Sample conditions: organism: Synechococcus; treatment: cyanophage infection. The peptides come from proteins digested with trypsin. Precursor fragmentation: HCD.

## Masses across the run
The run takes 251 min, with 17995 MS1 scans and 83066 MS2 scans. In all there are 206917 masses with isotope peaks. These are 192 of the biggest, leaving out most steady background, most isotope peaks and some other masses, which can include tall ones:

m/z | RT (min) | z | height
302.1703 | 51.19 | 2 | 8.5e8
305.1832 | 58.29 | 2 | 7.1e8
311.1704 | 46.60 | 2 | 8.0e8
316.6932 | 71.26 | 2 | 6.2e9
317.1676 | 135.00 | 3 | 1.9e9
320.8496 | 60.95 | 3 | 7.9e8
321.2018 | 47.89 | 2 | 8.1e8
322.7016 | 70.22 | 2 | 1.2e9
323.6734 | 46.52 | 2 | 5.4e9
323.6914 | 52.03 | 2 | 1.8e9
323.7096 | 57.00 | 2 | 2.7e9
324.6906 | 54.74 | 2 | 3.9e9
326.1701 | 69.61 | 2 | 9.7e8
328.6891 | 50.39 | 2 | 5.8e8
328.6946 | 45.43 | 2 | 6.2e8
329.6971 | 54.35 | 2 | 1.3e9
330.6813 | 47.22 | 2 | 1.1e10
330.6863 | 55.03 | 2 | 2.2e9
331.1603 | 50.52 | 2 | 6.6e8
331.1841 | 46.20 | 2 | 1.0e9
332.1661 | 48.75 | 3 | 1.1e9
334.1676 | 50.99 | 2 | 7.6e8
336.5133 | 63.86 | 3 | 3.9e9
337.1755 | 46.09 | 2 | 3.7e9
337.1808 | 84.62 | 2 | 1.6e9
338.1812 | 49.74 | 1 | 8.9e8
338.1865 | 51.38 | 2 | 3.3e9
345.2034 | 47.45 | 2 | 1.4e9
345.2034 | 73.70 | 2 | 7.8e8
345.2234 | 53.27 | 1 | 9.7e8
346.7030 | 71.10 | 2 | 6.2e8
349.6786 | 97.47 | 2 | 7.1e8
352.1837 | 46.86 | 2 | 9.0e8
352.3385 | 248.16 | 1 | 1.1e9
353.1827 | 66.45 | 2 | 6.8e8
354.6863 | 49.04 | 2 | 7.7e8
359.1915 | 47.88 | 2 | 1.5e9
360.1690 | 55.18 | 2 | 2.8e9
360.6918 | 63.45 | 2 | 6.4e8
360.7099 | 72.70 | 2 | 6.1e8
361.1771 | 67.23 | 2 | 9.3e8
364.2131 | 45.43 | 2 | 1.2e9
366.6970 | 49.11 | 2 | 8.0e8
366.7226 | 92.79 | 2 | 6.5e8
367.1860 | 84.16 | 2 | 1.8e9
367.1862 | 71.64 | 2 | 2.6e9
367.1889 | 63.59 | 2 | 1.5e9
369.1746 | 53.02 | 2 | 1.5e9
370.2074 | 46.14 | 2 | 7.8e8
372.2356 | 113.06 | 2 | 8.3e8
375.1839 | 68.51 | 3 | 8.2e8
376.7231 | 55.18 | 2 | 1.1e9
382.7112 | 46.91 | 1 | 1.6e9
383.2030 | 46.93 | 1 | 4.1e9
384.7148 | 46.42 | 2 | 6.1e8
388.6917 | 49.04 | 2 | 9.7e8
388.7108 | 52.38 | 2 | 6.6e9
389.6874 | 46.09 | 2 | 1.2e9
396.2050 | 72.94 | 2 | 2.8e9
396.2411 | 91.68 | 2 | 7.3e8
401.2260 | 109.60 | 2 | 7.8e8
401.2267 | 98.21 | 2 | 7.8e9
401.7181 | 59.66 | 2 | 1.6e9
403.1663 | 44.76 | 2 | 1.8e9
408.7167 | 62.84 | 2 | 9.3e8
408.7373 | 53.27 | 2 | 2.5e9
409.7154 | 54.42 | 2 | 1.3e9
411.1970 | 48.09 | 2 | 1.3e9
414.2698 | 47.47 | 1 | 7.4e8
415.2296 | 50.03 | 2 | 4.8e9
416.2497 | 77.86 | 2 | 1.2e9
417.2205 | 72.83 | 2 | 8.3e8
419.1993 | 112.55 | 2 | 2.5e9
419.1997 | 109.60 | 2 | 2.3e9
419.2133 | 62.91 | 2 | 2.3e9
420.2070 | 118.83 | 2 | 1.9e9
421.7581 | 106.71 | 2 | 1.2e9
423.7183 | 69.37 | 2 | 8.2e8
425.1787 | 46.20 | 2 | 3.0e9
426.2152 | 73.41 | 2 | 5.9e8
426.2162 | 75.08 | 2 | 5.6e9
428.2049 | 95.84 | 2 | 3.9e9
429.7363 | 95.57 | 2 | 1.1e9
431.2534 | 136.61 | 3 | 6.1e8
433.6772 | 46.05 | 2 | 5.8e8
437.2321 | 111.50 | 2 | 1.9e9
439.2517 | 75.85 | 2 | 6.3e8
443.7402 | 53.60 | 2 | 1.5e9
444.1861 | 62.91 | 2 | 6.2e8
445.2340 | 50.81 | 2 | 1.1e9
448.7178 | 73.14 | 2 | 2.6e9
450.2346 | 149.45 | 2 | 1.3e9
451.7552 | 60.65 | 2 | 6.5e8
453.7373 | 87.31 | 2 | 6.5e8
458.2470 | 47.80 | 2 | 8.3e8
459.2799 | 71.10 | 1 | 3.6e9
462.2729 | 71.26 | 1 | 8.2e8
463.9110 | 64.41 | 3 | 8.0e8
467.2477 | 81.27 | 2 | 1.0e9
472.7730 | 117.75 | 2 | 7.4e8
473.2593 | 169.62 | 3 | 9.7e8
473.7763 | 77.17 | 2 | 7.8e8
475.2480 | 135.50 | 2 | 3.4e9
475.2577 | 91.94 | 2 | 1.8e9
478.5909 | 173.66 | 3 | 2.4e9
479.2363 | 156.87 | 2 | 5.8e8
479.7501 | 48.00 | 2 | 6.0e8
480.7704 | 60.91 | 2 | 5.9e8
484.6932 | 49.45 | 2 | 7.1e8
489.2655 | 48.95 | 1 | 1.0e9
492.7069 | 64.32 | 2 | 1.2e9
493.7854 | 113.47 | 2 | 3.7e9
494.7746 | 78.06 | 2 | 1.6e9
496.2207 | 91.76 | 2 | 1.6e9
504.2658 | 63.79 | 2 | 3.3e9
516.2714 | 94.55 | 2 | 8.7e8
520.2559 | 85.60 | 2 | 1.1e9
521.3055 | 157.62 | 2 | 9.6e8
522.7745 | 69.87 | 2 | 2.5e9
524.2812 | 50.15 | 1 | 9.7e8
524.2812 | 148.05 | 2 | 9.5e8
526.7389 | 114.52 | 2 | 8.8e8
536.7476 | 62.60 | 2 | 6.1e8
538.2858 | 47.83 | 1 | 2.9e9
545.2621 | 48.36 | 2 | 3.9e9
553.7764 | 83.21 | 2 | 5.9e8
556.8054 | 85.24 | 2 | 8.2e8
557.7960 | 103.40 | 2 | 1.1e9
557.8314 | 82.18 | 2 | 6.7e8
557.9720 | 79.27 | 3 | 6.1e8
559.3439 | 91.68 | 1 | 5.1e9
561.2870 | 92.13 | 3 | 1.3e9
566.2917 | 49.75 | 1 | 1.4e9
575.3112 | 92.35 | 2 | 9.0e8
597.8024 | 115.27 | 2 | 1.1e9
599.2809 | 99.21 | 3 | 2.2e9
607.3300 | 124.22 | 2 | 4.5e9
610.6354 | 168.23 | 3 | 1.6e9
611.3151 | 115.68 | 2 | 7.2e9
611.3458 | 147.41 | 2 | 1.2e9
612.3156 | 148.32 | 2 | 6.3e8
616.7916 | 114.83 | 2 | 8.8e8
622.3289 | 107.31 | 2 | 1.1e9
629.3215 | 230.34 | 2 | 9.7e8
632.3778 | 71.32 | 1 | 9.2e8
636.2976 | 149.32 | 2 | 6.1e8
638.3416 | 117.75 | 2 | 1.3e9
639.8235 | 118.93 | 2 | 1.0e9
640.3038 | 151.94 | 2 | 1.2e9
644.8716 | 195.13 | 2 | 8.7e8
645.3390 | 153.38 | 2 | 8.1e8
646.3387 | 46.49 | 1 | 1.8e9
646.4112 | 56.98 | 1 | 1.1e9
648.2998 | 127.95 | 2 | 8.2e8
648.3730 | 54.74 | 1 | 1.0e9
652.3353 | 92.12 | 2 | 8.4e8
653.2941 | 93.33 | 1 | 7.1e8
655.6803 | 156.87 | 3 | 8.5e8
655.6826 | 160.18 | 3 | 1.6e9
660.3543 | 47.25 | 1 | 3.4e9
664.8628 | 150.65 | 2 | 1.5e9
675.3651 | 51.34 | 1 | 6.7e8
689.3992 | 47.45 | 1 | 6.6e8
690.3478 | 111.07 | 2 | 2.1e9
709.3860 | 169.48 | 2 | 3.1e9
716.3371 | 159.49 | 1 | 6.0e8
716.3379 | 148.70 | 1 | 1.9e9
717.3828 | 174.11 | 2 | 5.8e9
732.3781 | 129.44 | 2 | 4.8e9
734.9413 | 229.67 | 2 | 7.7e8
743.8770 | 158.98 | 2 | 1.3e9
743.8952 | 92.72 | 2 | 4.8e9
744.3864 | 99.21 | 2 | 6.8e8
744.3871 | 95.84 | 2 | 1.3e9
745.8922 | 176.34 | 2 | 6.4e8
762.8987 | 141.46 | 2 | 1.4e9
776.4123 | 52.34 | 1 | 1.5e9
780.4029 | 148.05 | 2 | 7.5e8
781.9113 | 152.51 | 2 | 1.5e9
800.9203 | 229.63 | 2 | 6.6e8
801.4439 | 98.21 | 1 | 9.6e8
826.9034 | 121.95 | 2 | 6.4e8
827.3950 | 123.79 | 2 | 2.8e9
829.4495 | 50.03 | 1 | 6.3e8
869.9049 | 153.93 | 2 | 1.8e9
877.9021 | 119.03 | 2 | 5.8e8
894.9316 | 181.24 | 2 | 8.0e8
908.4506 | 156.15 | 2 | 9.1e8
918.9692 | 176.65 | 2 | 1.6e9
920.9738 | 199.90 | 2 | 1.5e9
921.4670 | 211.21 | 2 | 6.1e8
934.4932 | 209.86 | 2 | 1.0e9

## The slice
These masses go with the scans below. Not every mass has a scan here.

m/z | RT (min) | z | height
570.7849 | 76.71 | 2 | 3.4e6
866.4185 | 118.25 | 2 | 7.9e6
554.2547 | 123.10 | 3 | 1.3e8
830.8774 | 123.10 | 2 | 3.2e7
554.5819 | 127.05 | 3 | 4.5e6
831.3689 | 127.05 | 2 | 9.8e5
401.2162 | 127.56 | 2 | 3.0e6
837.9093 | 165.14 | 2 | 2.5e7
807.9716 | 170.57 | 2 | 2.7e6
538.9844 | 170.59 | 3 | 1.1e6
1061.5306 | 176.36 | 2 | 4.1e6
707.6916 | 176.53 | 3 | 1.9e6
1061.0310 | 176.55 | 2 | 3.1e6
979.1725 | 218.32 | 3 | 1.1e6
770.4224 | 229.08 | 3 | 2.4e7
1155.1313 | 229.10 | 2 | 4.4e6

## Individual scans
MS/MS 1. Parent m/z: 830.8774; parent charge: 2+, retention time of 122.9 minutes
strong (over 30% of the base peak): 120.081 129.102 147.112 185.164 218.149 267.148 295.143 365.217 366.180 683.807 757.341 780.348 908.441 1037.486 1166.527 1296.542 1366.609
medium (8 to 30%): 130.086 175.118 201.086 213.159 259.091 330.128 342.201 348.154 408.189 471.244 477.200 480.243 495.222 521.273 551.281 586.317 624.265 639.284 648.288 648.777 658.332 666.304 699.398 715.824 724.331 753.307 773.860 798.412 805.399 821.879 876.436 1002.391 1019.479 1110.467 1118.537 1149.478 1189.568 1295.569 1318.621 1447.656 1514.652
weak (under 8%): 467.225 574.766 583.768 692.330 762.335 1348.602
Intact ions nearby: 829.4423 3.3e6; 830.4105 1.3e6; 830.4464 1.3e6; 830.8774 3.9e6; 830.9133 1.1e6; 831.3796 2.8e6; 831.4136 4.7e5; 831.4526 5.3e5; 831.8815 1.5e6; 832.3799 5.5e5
Ion assignments: 147.112 [y1+ +K], 218.149 [y2+ +A], 365.217 [y3+ +F], 480.243 [y4+ +D], 551.281 [y5+ +A], 666.304 [y6+ +D], 780.348 [y7+ +N], 908.441 [y8+ +K], 1037.486 [y9+ +E], 1166.527 [y10+ +E], 583.768 [y10++], 1295.569 [y11+ +E], 648.288 [y11++], 1366.609 [y12+ +A], 683.807 [y12++], 757.341 [y13++ +F], 295.143 [b2+ +FF], 366.180 [b3+ +A], 495.222 [b4+ +E], 624.265 [b5+ +E], 753.307 [b6+ +E], 1110.467 [b9+ +KND], 1296.542 [b11+ +AD], 129.102 [y1-H2O+], 130.086 [y1-NH3+], 762.335 [y7-H2O+], 1019.479 [y9-H2O+], 574.766 [y10-H2O++], 639.284 [y11-H2O++], 1348.602 [y12-H2O+], 267.148 [a2+], 467.225 [a4+], 201.086 [internal AE], 259.091 [internal EE], 330.128 [internal AEE], 348.154 [internal FAE], 120.081 [imm. F]
Proposed peptide: FFAEEEKNDADFAK, confident, 99%

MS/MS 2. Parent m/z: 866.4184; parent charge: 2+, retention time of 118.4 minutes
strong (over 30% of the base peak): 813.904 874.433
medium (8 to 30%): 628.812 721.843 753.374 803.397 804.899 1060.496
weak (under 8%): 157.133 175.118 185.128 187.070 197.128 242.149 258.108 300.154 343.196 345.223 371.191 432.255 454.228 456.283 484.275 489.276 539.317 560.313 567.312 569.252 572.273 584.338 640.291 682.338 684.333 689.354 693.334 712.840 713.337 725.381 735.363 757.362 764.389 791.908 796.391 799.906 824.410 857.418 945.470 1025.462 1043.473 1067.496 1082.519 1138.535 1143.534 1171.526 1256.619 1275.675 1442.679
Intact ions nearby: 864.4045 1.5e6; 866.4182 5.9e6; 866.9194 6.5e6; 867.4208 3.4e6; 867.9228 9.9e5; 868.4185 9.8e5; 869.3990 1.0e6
Ion assignments: 175.118 [y1+ +R], 345.223 [y3+ +AV], 432.255 [y4+ +S], 489.276 [y5+ +G], 560.313 [y6+ +A], 689.354 [y7+ +E], 803.397 [y8+ +N], 874.433 [y9+ +A], 945.470 [y10+ +A], 1060.496 [y11+ +D], 185.128 [b2+ +LA], 242.149 [b3+ +G], 371.191 [b4+ +E], 484.275 [b5+ +L], 1043.473 [b10+], 1025.462 [b10-H2O+], 157.133 [a2+], 343.196 [a4+], 456.283 [a5+], 857.418 [parent-H2O++], 258.108 [internal AGE], 300.154 [internal GEL]
Proposed peptide: LAGELM(cam)DAANEAGSAVR, leaning, 75%; else anything else, doubtful, 25%

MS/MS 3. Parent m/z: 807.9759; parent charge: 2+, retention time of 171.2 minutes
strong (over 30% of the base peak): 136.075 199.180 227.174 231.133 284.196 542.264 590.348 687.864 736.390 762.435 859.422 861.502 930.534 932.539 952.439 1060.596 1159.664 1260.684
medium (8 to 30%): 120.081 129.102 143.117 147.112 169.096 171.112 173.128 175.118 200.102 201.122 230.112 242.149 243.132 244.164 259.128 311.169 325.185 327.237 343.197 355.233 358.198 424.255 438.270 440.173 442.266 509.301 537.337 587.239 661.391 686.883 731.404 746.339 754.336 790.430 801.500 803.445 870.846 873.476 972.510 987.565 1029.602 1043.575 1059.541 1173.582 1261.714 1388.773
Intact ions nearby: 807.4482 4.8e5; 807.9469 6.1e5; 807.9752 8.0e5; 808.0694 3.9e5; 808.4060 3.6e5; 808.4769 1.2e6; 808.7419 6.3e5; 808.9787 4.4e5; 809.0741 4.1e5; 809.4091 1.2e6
Ion assignments: 147.112 [y1+ +K], 590.348 [y6+], 661.391 [y7+ +A], 762.435 [y8+ +T], 861.502 [y9+ +V], 932.539 [y10+ +A], 1060.596 [y11+ +Q], 1159.664 [y12+ +V], 1388.773 [y15+ +GAT], 227.174 [b2+ +LL], 284.196 [b3+ +G], 355.233 [b4+ +A], 129.102 [y1-H2O+], 1043.575 [y11-NH3+], 438.270 [b5-H2O+], 537.337 [b6-H2O+], 199.180 [a2+], 327.237 [a4+], 230.112 [internal GAT], 242.149 [internal LGA], 343.197 [internal LGAT]
Proposed peptide: LLGATVQAVTAGTATLK, confident, 99%

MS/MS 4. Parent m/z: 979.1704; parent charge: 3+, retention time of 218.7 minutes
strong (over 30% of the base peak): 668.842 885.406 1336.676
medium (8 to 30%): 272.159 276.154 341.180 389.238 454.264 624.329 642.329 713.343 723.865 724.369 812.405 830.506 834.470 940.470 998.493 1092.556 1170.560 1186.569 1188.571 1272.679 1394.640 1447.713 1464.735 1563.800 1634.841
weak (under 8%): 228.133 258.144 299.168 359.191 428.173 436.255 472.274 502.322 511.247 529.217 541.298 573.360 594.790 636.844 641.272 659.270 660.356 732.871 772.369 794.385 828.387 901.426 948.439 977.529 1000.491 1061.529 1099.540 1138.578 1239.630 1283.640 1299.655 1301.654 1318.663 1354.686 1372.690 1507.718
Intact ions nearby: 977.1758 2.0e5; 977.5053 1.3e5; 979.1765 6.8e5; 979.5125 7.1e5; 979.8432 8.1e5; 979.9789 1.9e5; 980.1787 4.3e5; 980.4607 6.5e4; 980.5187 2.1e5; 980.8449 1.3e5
Ion assignments: 276.154 [y2+ +EK], 389.238 [y3+ +I], 502.322 [y4+ +L], 573.360 [y5+ +A], 977.529 [y9+], 1092.556 [y10+ +D], 1239.630 [y11+ +F], 1336.676 [y12+ +P], 668.842 [y12++], 1464.735 [y13+ +Q], 732.871 [y13++], 1563.800 [y14+ +V], 1634.841 [y15+ +A], 1138.578 [y21++], 272.159 [b3+ +SLA], 359.191 [b4+ +S], 472.274 [b5+ +L], 660.356 [b7+ +ST], 1188.571 [b12+], 1301.654 [b13+ +I], 1372.690 [b14+ +A], 258.144 [y2-H2O+], 1272.679 [y12-CH4SO+], 1318.663 [y12-H2O+], 636.844 [y12-CH4SO++], 1447.713 [y13-NH3+], 723.865 [y13-H2O++], 341.180 [b4-H2O+], 454.264 [b5-H2O+], 541.298 [b6-H2O+], 1170.560 [b12-H2O+], 1283.640 [b13-H2O+], 1354.686 [b14-H2O+], 228.133 [internal VQ], 299.168 [internal AVQ], 428.173 [internal PDSQ], 724.369 [y13-H2O++ 13C]
Proposed peptide: SLASLSTPDSQTIAVQPFDM(ox)GSLALIEK, confident, 99%

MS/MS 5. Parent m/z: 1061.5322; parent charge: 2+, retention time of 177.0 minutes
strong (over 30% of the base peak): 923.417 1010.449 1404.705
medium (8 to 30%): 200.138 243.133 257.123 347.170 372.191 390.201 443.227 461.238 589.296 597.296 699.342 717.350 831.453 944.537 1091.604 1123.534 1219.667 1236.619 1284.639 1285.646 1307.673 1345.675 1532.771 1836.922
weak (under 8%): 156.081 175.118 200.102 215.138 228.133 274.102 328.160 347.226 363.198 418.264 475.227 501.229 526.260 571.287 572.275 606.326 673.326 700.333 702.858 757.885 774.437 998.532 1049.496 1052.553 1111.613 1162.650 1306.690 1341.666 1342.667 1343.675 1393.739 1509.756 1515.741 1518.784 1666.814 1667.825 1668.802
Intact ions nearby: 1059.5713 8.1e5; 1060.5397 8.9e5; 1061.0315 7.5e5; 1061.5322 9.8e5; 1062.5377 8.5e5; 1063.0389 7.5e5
Ion assignments: 175.118 [y1+ +R], 363.198 [y3+ +TS], 526.260 [y4+ +Y], 597.296 [y5+ +A], 923.417 [y9+], 1010.449 [y10+ +S], 1123.534 [y11+ +I], 1236.619 [y12+ +L], 1404.705 [y14+ +PA], 702.858 [y14++], 1532.771 [y15+ +Q], 243.133 [b2+ +EL], 390.201 [b3+ +F], 461.238 [b4+ +A], 589.296 [b5+ +Q], 717.350 [b6+ +Q], 998.532 [b9+ +PAL], 1111.613 [b10+ +I], 1515.741 [y15-NH3+], 757.885 [y15-H2O++], 372.191 [b3-H2O+], 443.227 [b4-H2O+], 571.287 [b5-H2O+], 572.275 [b5-NH3+], 699.342 [b6-H2O+], 700.333 [b6-NH3+], 215.138 [a2+], 200.102 [internal AQ], 257.123 [internal QQ], 328.160 [internal AQQ], 347.170 [internal FAQ], 475.227 [internal FAQQ]
Proposed peptide: ELFAQQPALISPGGN(deam)AYTSR picked at isotope +1, fairly confident, 90%

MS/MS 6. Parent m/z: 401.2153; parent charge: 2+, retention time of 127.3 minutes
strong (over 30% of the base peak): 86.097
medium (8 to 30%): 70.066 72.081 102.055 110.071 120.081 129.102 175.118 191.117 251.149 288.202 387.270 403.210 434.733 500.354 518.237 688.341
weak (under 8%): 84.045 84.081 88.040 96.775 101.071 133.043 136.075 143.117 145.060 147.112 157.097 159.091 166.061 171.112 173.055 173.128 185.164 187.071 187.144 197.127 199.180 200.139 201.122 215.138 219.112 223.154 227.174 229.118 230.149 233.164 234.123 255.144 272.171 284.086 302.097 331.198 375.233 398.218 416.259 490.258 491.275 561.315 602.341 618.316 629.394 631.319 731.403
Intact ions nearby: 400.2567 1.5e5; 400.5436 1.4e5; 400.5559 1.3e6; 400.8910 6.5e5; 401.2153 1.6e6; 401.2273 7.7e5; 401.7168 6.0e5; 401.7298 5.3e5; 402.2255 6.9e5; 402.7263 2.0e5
Ion assignments: 175.118 [y1+ +R], 272.171 [y2+ +P], 403.210 [y3+ +M], 518.237 [y4+ +D], 631.319 [y5+ +L], 688.341 [y6+ +G], 171.112 [b2+ +LG], 255.144 [y2-NH3+], 143.117 [a2+], 201.122 [internal LD-CO], 229.118 [internal LD], 70.066 [imm. P], 86.097 [imm. L/I], 88.040 [imm. D]
Proposed peptide: LGLDMPR, fairly confident, 90%

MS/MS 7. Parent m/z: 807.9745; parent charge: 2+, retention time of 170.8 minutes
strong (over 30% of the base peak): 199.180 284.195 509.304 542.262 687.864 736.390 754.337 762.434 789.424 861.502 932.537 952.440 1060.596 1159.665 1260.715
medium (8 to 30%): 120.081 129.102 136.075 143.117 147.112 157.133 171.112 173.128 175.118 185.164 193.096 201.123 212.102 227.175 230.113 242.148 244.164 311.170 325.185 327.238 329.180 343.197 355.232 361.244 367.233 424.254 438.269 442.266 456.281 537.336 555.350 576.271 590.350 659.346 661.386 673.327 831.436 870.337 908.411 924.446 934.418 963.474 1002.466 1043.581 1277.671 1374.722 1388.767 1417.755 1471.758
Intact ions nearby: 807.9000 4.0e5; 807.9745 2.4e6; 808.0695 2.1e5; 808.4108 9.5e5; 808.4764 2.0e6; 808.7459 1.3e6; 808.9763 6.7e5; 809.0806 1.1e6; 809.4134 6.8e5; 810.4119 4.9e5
The same precursor as scan 3 and at about the same time. Recurring here: scan 3's y6+, y7+, y8+, y9+, y10+, y11+, y12+ and y15+.
Ion assignments: 147.112 [y1+ +K], 361.244 [y3+ +TL], 590.350 [y6+ +GTA], 661.386 [y7+ +A], 762.434 [y8+ +T], 861.502 [y9+ +V], 932.537 [y10+ +A], 1060.596 [y11+ +Q], 1159.665 [y12+ +V], 1260.715 [y13+ +T], 1388.767 [y15+ +GA], 227.175 [b2+ +LL], 284.195 [b3+ +G], 355.232 [b4+ +A], 456.281 [b5+ +T], 555.350 [b6+ +V], 129.102 [y1-H2O+], 438.269 [b5-H2O+], 537.336 [b6-H2O+], 199.180 [a2+], 327.238 [a4+], 143.117 [internal LG-CO], 171.112 [internal LG], 173.128 [internal TV-CO], 201.123 [internal TV], 212.102 [internal GAT-H2O], 230.113 [internal GAT], 242.148 [internal LGA], 311.170 [internal TVQ-H2O], 329.180 [internal TVQ], 343.197 [internal LGAT]
Proposed peptide: LLGATVQAVTAGTATLK, confident, 99%

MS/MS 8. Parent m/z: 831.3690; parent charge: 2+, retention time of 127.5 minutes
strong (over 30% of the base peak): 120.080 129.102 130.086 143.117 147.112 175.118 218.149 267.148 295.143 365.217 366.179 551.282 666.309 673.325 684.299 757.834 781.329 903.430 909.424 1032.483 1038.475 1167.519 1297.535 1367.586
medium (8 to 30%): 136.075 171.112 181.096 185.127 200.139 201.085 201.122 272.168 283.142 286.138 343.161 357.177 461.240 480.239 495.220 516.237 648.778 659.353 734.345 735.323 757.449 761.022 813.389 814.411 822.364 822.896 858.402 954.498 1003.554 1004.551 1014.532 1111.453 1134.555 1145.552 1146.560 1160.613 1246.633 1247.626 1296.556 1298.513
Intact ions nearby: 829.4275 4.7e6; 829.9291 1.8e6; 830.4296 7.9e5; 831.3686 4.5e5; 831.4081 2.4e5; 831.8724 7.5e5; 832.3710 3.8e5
Relative to scan 1, the neutral mass is about 0.98 Da heavier. The peaks in common include that scan's b3+, b4+, y1+, y2+, y3+, y4+, y5+ and y6+. Moved by the same mass: scan 1's b9+ to 1111.453, b11+ to 1297.535, y7+ to 781.329, y8+ to 909.424, y9+ to 1038.475.
Ion assignments: 147.112 [y1+ +K], 218.149 [y2+ +A], 365.217 [y3+ +F], 480.239 [y4+ +D], 551.282 [y5+ +A], 666.309 [y6+ +D], 781.329 [y7+ +N(deam)], 909.424 [y8+ +K], 1038.475 [y9+ +E], 1167.519 [y10+ +E], 1296.556 [y11+ +E], 648.778 [y11++], 1367.586 [y12+ +A], 684.299 [y12++], 757.834 [y13++ +F], 295.143 [b2+ +FF], 366.179 [b3+ +A], 495.220 [b4+ +E], 1111.453 [b9+], 1297.535 [b11+ +AD], 129.102 [y1-H2O+], 130.086 [y1-NH3+], 200.139 [y2-H2O+], 201.122 [y2-NH3+], 267.148 [a2+], 822.364 [parent-H2O++], 201.085 [internal AE], 120.080 [imm. F]
Proposed peptide: FFAEEEKN(deam)DADFAK, confident, 99%

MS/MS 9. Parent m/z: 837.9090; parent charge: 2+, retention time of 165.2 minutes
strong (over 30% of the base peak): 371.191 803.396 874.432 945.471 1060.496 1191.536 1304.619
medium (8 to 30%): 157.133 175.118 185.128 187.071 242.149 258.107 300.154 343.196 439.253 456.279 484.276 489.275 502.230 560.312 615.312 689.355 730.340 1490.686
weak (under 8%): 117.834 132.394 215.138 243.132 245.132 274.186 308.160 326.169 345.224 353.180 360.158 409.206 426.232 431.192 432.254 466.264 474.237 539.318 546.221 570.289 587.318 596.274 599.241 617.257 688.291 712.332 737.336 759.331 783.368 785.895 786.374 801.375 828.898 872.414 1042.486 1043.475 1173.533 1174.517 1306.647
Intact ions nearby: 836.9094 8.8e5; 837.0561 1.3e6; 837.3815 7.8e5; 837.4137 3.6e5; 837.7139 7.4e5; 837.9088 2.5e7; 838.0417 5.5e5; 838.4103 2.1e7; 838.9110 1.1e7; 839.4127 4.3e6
Ion assignments: 175.118 [y1+ +R], 274.186 [y2+ +V], 345.224 [y3+ +A], 432.254 [y4+ +S], 489.275 [y5+ +G], 560.312 [y6+ +A], 689.355 [y7+ +E], 803.396 [y8+ +N], 874.432 [y9+ +A], 945.471 [y10+ +A], 1060.496 [y11+ +D], 1191.536 [y12+ +M], 596.274 [y12++], 1304.619 [y13+ +L], 1490.686 [y15+ +GE], 185.128 [b2+ +LA], 242.149 [b3+ +G], 371.191 [b4+ +E], 484.276 [b5+ +L], 615.312 [b6+ +M], 730.340 [b7+ +D], 801.375 [b8+ +A], 872.414 [b9+ +A], 786.374 [y8-NH3+], 1042.486 [y11-H2O+], 1043.475 [y11-NH3+], 1173.533 [y12-H2O+], 1174.517 [y12-NH3+], 737.336 [y15-NH3++], 353.180 [b4-H2O+], 466.264 [b5-H2O+], 712.332 [b7-H2O+], 783.368 [b8-H2O+], 157.133 [a2+], 343.196 [a4+], 456.279 [a5+], 587.318 [a6+], 828.898 [parent-H2O++], 187.071 [internal GE], 215.138 [internal EL-CO], 243.132 [internal EL], 245.132 [internal LM], 258.107 [internal AGE], 300.154 [internal GEL], 360.158 [internal LMD], 431.192 [internal GELM]
Proposed peptide: LAGELMDAANEAGSAVR, confident, 99%

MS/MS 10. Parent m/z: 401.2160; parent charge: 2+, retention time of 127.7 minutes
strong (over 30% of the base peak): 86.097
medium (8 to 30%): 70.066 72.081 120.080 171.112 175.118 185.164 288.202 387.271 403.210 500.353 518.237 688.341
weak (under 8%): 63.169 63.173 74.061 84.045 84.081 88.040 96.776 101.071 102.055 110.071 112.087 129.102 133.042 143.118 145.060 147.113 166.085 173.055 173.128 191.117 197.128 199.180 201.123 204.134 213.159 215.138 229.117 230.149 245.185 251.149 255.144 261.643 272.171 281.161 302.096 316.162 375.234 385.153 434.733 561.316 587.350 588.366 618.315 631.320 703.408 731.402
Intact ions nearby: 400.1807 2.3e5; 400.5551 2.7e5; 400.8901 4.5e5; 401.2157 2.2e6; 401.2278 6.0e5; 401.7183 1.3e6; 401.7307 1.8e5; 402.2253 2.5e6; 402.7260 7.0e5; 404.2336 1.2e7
Same precursor as scan 6 and at about the same time. The peaks in common include scan 6's b2+, y1+, y2+, y3+, y4+, y5+ and y6+.
Ion assignments: 175.118 [y1+ +R], 272.171 [y2+ +P], 403.210 [y3+ +M], 518.237 [y4+ +D], 631.320 [y5+ +L], 316.162 [y5++], 688.341 [y6+ +G], 171.112 [b2+ +LG], 255.144 [y2-NH3+], 143.118 [a2+], 201.123 [internal LD-CO], 229.117 [internal LD], 70.066 [imm. P], 86.097 [imm. L/I], 88.040 [imm. D], 112.087 [imm. R-NH3]
Proposed peptide: LGLDMPR, confident, 99%

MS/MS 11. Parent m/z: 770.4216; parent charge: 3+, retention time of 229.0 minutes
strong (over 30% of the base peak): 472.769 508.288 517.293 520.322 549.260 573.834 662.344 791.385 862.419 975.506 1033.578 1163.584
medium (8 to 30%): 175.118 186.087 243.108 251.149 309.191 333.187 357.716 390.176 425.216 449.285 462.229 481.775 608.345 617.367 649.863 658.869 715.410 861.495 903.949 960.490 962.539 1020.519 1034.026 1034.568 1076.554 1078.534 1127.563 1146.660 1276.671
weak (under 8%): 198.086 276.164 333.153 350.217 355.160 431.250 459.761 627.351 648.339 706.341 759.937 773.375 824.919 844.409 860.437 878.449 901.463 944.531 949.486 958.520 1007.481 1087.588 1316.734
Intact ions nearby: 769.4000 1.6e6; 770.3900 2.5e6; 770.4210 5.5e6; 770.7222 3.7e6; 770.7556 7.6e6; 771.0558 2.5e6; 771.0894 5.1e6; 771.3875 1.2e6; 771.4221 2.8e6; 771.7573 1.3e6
Ion assignments: 175.118 [y1+ +R], 276.164 [y2+ +T], 333.187 [y3+ +G], 462.229 [y4+ +E], 549.260 [y5+ +S], 662.344 [y6+ +L], 791.385 [y7+ +E], 862.419 [y8+ +A], 975.506 [y9+ +L], 1076.554 [y10+ +T], 1163.584 [y11+ +S], 1276.671 [y12+ +I], 251.149 [b2+ +HL], 350.217 [b3+ +V], 449.285 [b4+ +V], 520.322 [b5+ +A], 309.191 [b6++ +P], 357.716 [b7++ +P], 861.495 [b8+ +F], 431.250 [b8++], 962.539 [b9+ +T], 481.775 [b9++], 1033.578 [b10+ +A], 517.293 [b10++], 1146.660 [b11+ +I], 573.834 [b11++], 759.937 [b15++], 773.375 [y7-H2O+], 844.409 [y8-H2O+], 944.531 [b9-H2O+], 472.769 [b9-H2O++], 508.288 [b10-H2O++], 608.345 [b12-H2O++], 1316.734 [b13-H2O+], 658.869 [b13-H2O++], 715.410 [b14-H2O++], 627.351 [internal PPFTAI]
Proposed peptide: HLVVAPPFTAISTLAELSEGTR, confident, 99%

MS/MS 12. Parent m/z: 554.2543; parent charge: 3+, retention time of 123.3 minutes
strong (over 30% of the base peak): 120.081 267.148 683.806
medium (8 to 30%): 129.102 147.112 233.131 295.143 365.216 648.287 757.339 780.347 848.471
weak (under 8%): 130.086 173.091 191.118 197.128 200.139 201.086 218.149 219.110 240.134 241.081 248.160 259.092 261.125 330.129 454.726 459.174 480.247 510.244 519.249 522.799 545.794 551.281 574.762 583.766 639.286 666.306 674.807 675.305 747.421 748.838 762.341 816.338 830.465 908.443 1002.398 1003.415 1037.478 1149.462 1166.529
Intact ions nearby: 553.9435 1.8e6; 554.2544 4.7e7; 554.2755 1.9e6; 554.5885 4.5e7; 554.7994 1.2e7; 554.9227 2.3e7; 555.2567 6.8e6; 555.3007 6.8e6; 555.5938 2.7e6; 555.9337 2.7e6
Same neutral mass as scan 1, in a different charge state and at about the same time. Shared peaks include scan 1's y7+, y8+, y9+, y10+, y10++, y11++, y12++ and y13++.
Ion assignments: 147.112 [y1+ +K], 218.149 [y2+ +A], 365.216 [y3+ +F], 480.247 [y4+ +D], 551.281 [y5+ +A], 666.306 [y6+ +D], 780.347 [y7+ +N], 908.443 [y8+ +K], 454.726 [y8++], 1037.478 [y9+ +E], 519.249 [y9++], 1166.529 [y10+ +E], 583.766 [y10++], 648.287 [y11++ +E], 683.806 [y12++ +A], 757.339 [y13++ +F], 295.143 [b2+ +FF], 129.102 [y1-H2O+], 130.086 [y1-NH3+], 200.139 [y2-H2O+], 762.341 [y7-H2O+], 510.244 [y9-H2O++], 574.762 [y10-H2O++], 639.286 [y11-H2O++], 674.807 [y12-H2O++], 267.148 [a2+], 173.091 [internal AE-CO], 191.118 [internal FA-CO], 201.086 [internal AE], 219.110 [internal FA], 241.081 [internal EE-H2O], 259.092 [internal EE], 330.129 [internal AEE], 120.081 [imm. F], 675.305 [y12-H2O++ 13C]
Proposed peptide: FFAEEEKNDADFAK, confident, 99%

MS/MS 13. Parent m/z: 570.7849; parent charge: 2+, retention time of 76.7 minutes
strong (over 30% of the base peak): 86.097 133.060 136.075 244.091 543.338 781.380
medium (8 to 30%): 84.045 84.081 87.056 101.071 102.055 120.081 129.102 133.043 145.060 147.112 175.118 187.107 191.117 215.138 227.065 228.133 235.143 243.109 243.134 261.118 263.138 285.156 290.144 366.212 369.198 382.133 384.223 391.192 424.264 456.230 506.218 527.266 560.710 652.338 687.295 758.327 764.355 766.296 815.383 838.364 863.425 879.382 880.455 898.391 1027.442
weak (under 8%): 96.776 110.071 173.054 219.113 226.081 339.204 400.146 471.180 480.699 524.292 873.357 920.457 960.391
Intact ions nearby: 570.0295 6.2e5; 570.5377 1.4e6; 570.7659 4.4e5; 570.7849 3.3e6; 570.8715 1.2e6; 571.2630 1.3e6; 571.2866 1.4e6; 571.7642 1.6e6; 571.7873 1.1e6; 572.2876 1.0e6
Ion assignments: 133.060 [y1+ +N], 261.118 [y2+ +Q], 652.338 [b6+], 781.380 [b7+ +E], 880.455 [b8+ +V], 243.109 [y2-H2O+], 244.091 [y2-NH3+], 764.355 [b7-NH3+], 863.425 [b8-NH3+], 84.045 [imm. E-H2O], 86.097 [imm. L/I], 87.056 [imm. N], 101.071 [imm. Q], 102.055 [imm. E]
Proposed peptide: APLNQQEVQN, confident, 99%

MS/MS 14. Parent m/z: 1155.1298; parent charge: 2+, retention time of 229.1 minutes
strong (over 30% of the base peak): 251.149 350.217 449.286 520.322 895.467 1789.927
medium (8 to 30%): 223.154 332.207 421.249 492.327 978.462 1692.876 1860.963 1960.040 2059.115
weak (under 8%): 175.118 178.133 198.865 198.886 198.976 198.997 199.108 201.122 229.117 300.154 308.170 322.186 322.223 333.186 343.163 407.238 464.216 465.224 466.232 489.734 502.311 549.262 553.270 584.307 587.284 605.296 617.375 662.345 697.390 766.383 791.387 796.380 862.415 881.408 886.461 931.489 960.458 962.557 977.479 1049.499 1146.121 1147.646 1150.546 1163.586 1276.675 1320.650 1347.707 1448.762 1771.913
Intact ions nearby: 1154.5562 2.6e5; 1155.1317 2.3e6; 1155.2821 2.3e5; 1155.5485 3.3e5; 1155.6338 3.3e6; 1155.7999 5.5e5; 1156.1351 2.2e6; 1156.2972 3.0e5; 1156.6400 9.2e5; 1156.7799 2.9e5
Same neutral mass as scan 11, at another charge and at about the same time. Shared peaks include that scan's y1+, y3+, y5+, y6+, y7+, y8+, y11+ and y12+.
Ion assignments: 175.118 [y1+ +R], 333.186 [y3+ +GT], 549.262 [y5+ +SE], 662.345 [y6+ +L], 791.387 [y7+ +E], 862.415 [y8+ +A], 1163.586 [y11+ +STL], 1276.675 [y12+ +I], 1347.707 [y13+ +A], 1448.762 [y14+ +T], 1692.876 [y16+ +PF], 1789.927 [y17+ +P], 895.467 [y17++], 1860.963 [y18+ +A], 1960.040 [y19+ +V], 2059.115 [y20+ +V], 251.149 [b2+ +HL], 350.217 [b3+ +V], 449.286 [b4+ +V], 520.322 [b5+ +A], 617.375 [b6+ +P], 1771.913 [y17-H2O+], 886.461 [y17-H2O++], 332.207 [b3-H2O+], 502.311 [b5-H2O+], 223.154 [a2+], 322.223 [a3+], 492.327 [a5+], 1146.121 [parent-H2O++], 201.122 [internal IS]
Proposed peptide: HLVVAPPFTAISTLAELSEGTR, confident, 99%

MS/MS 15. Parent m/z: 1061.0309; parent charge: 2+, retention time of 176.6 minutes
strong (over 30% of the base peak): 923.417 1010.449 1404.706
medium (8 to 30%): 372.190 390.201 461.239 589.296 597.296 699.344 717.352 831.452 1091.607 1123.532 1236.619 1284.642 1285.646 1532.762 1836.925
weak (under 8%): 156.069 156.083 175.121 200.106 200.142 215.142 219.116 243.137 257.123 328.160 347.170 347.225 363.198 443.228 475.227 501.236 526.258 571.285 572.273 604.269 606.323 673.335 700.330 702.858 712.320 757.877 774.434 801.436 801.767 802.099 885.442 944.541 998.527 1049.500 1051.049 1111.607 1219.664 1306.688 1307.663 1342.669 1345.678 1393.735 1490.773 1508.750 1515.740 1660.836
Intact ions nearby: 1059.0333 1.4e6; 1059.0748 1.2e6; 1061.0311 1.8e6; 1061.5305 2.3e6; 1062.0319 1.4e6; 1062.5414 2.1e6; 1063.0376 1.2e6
Ion assignments: 175.121 [y1+ +R], 363.198 [y3+ +TS], 526.258 [y4+ +Y], 597.296 [y5+ +A], 712.320 [y6+ +N(deam)], 923.417 [y9+ +PGG], 1010.449 [y10+ +S], 1123.532 [y11+ +I], 1236.619 [y12+ +L], 1307.663 [y13+ +A], 1404.706 [y14+ +P], 702.858 [y14++], 1532.762 [y15+ +Q], 1660.836 [y16+ +Q], 243.137 [b2+ +EL], 390.201 [b3+ +F], 461.239 [b4+ +A], 589.296 [b5+ +Q], 717.352 [b6+ +Q], 885.442 [b8+ +PA], 998.527 [b9+ +L], 1111.607 [b10+ +I], 1515.740 [y15-NH3+], 757.877 [y15-H2O++], 372.190 [b3-H2O+], 443.228 [b4-H2O+], 571.285 [b5-H2O+], 572.273 [b5-NH3+], 699.344 [b6-H2O+], 700.330 [b6-NH3+], 215.142 [a2+], 257.123 [internal QQ], 328.160 [internal AQQ], 347.170 [internal FAQ], 475.227 [internal FAQQ]
Proposed peptide: ELFAQQPALISPGGN(deam)AYTSR, confident, 99%

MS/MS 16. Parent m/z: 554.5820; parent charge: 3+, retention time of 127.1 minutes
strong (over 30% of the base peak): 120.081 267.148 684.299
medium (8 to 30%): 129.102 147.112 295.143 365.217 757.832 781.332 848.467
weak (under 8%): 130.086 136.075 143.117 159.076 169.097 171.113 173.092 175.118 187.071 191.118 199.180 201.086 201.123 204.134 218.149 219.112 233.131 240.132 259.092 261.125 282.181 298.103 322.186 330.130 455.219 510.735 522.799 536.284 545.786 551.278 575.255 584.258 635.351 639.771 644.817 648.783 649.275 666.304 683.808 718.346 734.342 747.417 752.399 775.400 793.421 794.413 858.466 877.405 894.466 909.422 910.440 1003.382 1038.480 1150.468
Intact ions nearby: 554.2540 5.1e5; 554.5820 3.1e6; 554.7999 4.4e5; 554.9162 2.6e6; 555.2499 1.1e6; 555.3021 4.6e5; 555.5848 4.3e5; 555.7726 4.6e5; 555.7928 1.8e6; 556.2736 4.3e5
The same neutral mass as scan 8, at another charge and at about the same time. Recurring here: that scan's y5+, y6+, y7+, y8+, y9+, y11++, y12++ and y13++.
Ion assignments: 147.112 [y1+ +K], 218.149 [y2+ +A], 365.217 [y3+ +F], 551.278 [y5+ +AD], 666.304 [y6+ +D], 781.332 [y7+ +N(deam)], 909.422 [y8+ +K], 455.219 [y8++], 1038.480 [y9+ +E], 584.258 [y10++ +E], 648.783 [y11++ +E], 684.299 [y12++ +A], 757.832 [y13++ +F], 295.143 [b2+ +FF], 129.102 [y1-H2O+], 130.086 [y1-NH3+], 201.123 [y2-NH3+], 510.735 [y9-H2O++], 1150.468 [y10-NH3+], 575.255 [y10-H2O++], 639.771 [y11-H2O++], 267.148 [a2+], 159.076 [internal DA-CO], 173.092 [internal AE-CO], 187.071 [internal DA], 191.118 [internal FA-CO], 201.086 [internal AE], 219.112 [internal FA], 259.092 [internal EE], 330.130 [internal AEE], 120.081 [imm. F]
Proposed peptide: FFAEEEKN(deam)DADFAK, confident, 99%

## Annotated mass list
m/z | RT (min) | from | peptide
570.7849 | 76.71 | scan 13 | APLNQQEVQN
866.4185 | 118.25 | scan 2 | LAGELM(cam)DAANEAGSAVR (uncertain)
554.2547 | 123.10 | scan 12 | FFAEEEKNDADFAK
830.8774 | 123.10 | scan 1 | FFAEEEKNDADFAK
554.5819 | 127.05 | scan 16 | FFAEEEKN(deam)DADFAK
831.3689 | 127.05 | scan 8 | FFAEEEKN(deam)DADFAK
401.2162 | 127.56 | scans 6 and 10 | LGLDMPR
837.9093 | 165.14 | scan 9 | LAGELMDAANEAGSAVR
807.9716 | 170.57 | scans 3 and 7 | LLGATVQAVTAGTATLK
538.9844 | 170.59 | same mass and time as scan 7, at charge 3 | LLGATVQAVTAGTATLK
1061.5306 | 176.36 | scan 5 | ELFAQQPALISPGGN(deam)AYTSR picked at isotope +1
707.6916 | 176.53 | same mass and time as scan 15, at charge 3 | ELFAQQPALISPGGN(deam)AYTSR
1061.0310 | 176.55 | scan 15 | ELFAQQPALISPGGN(deam)AYTSR
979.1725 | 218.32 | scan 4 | SLASLSTPDSQTIAVQPFDM(ox)GSLALIEK
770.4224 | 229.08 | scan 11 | HLVVAPPFTAISTLAELSEGTR
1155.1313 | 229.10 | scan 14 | HLVVAPPFTAISTLAELSEGTR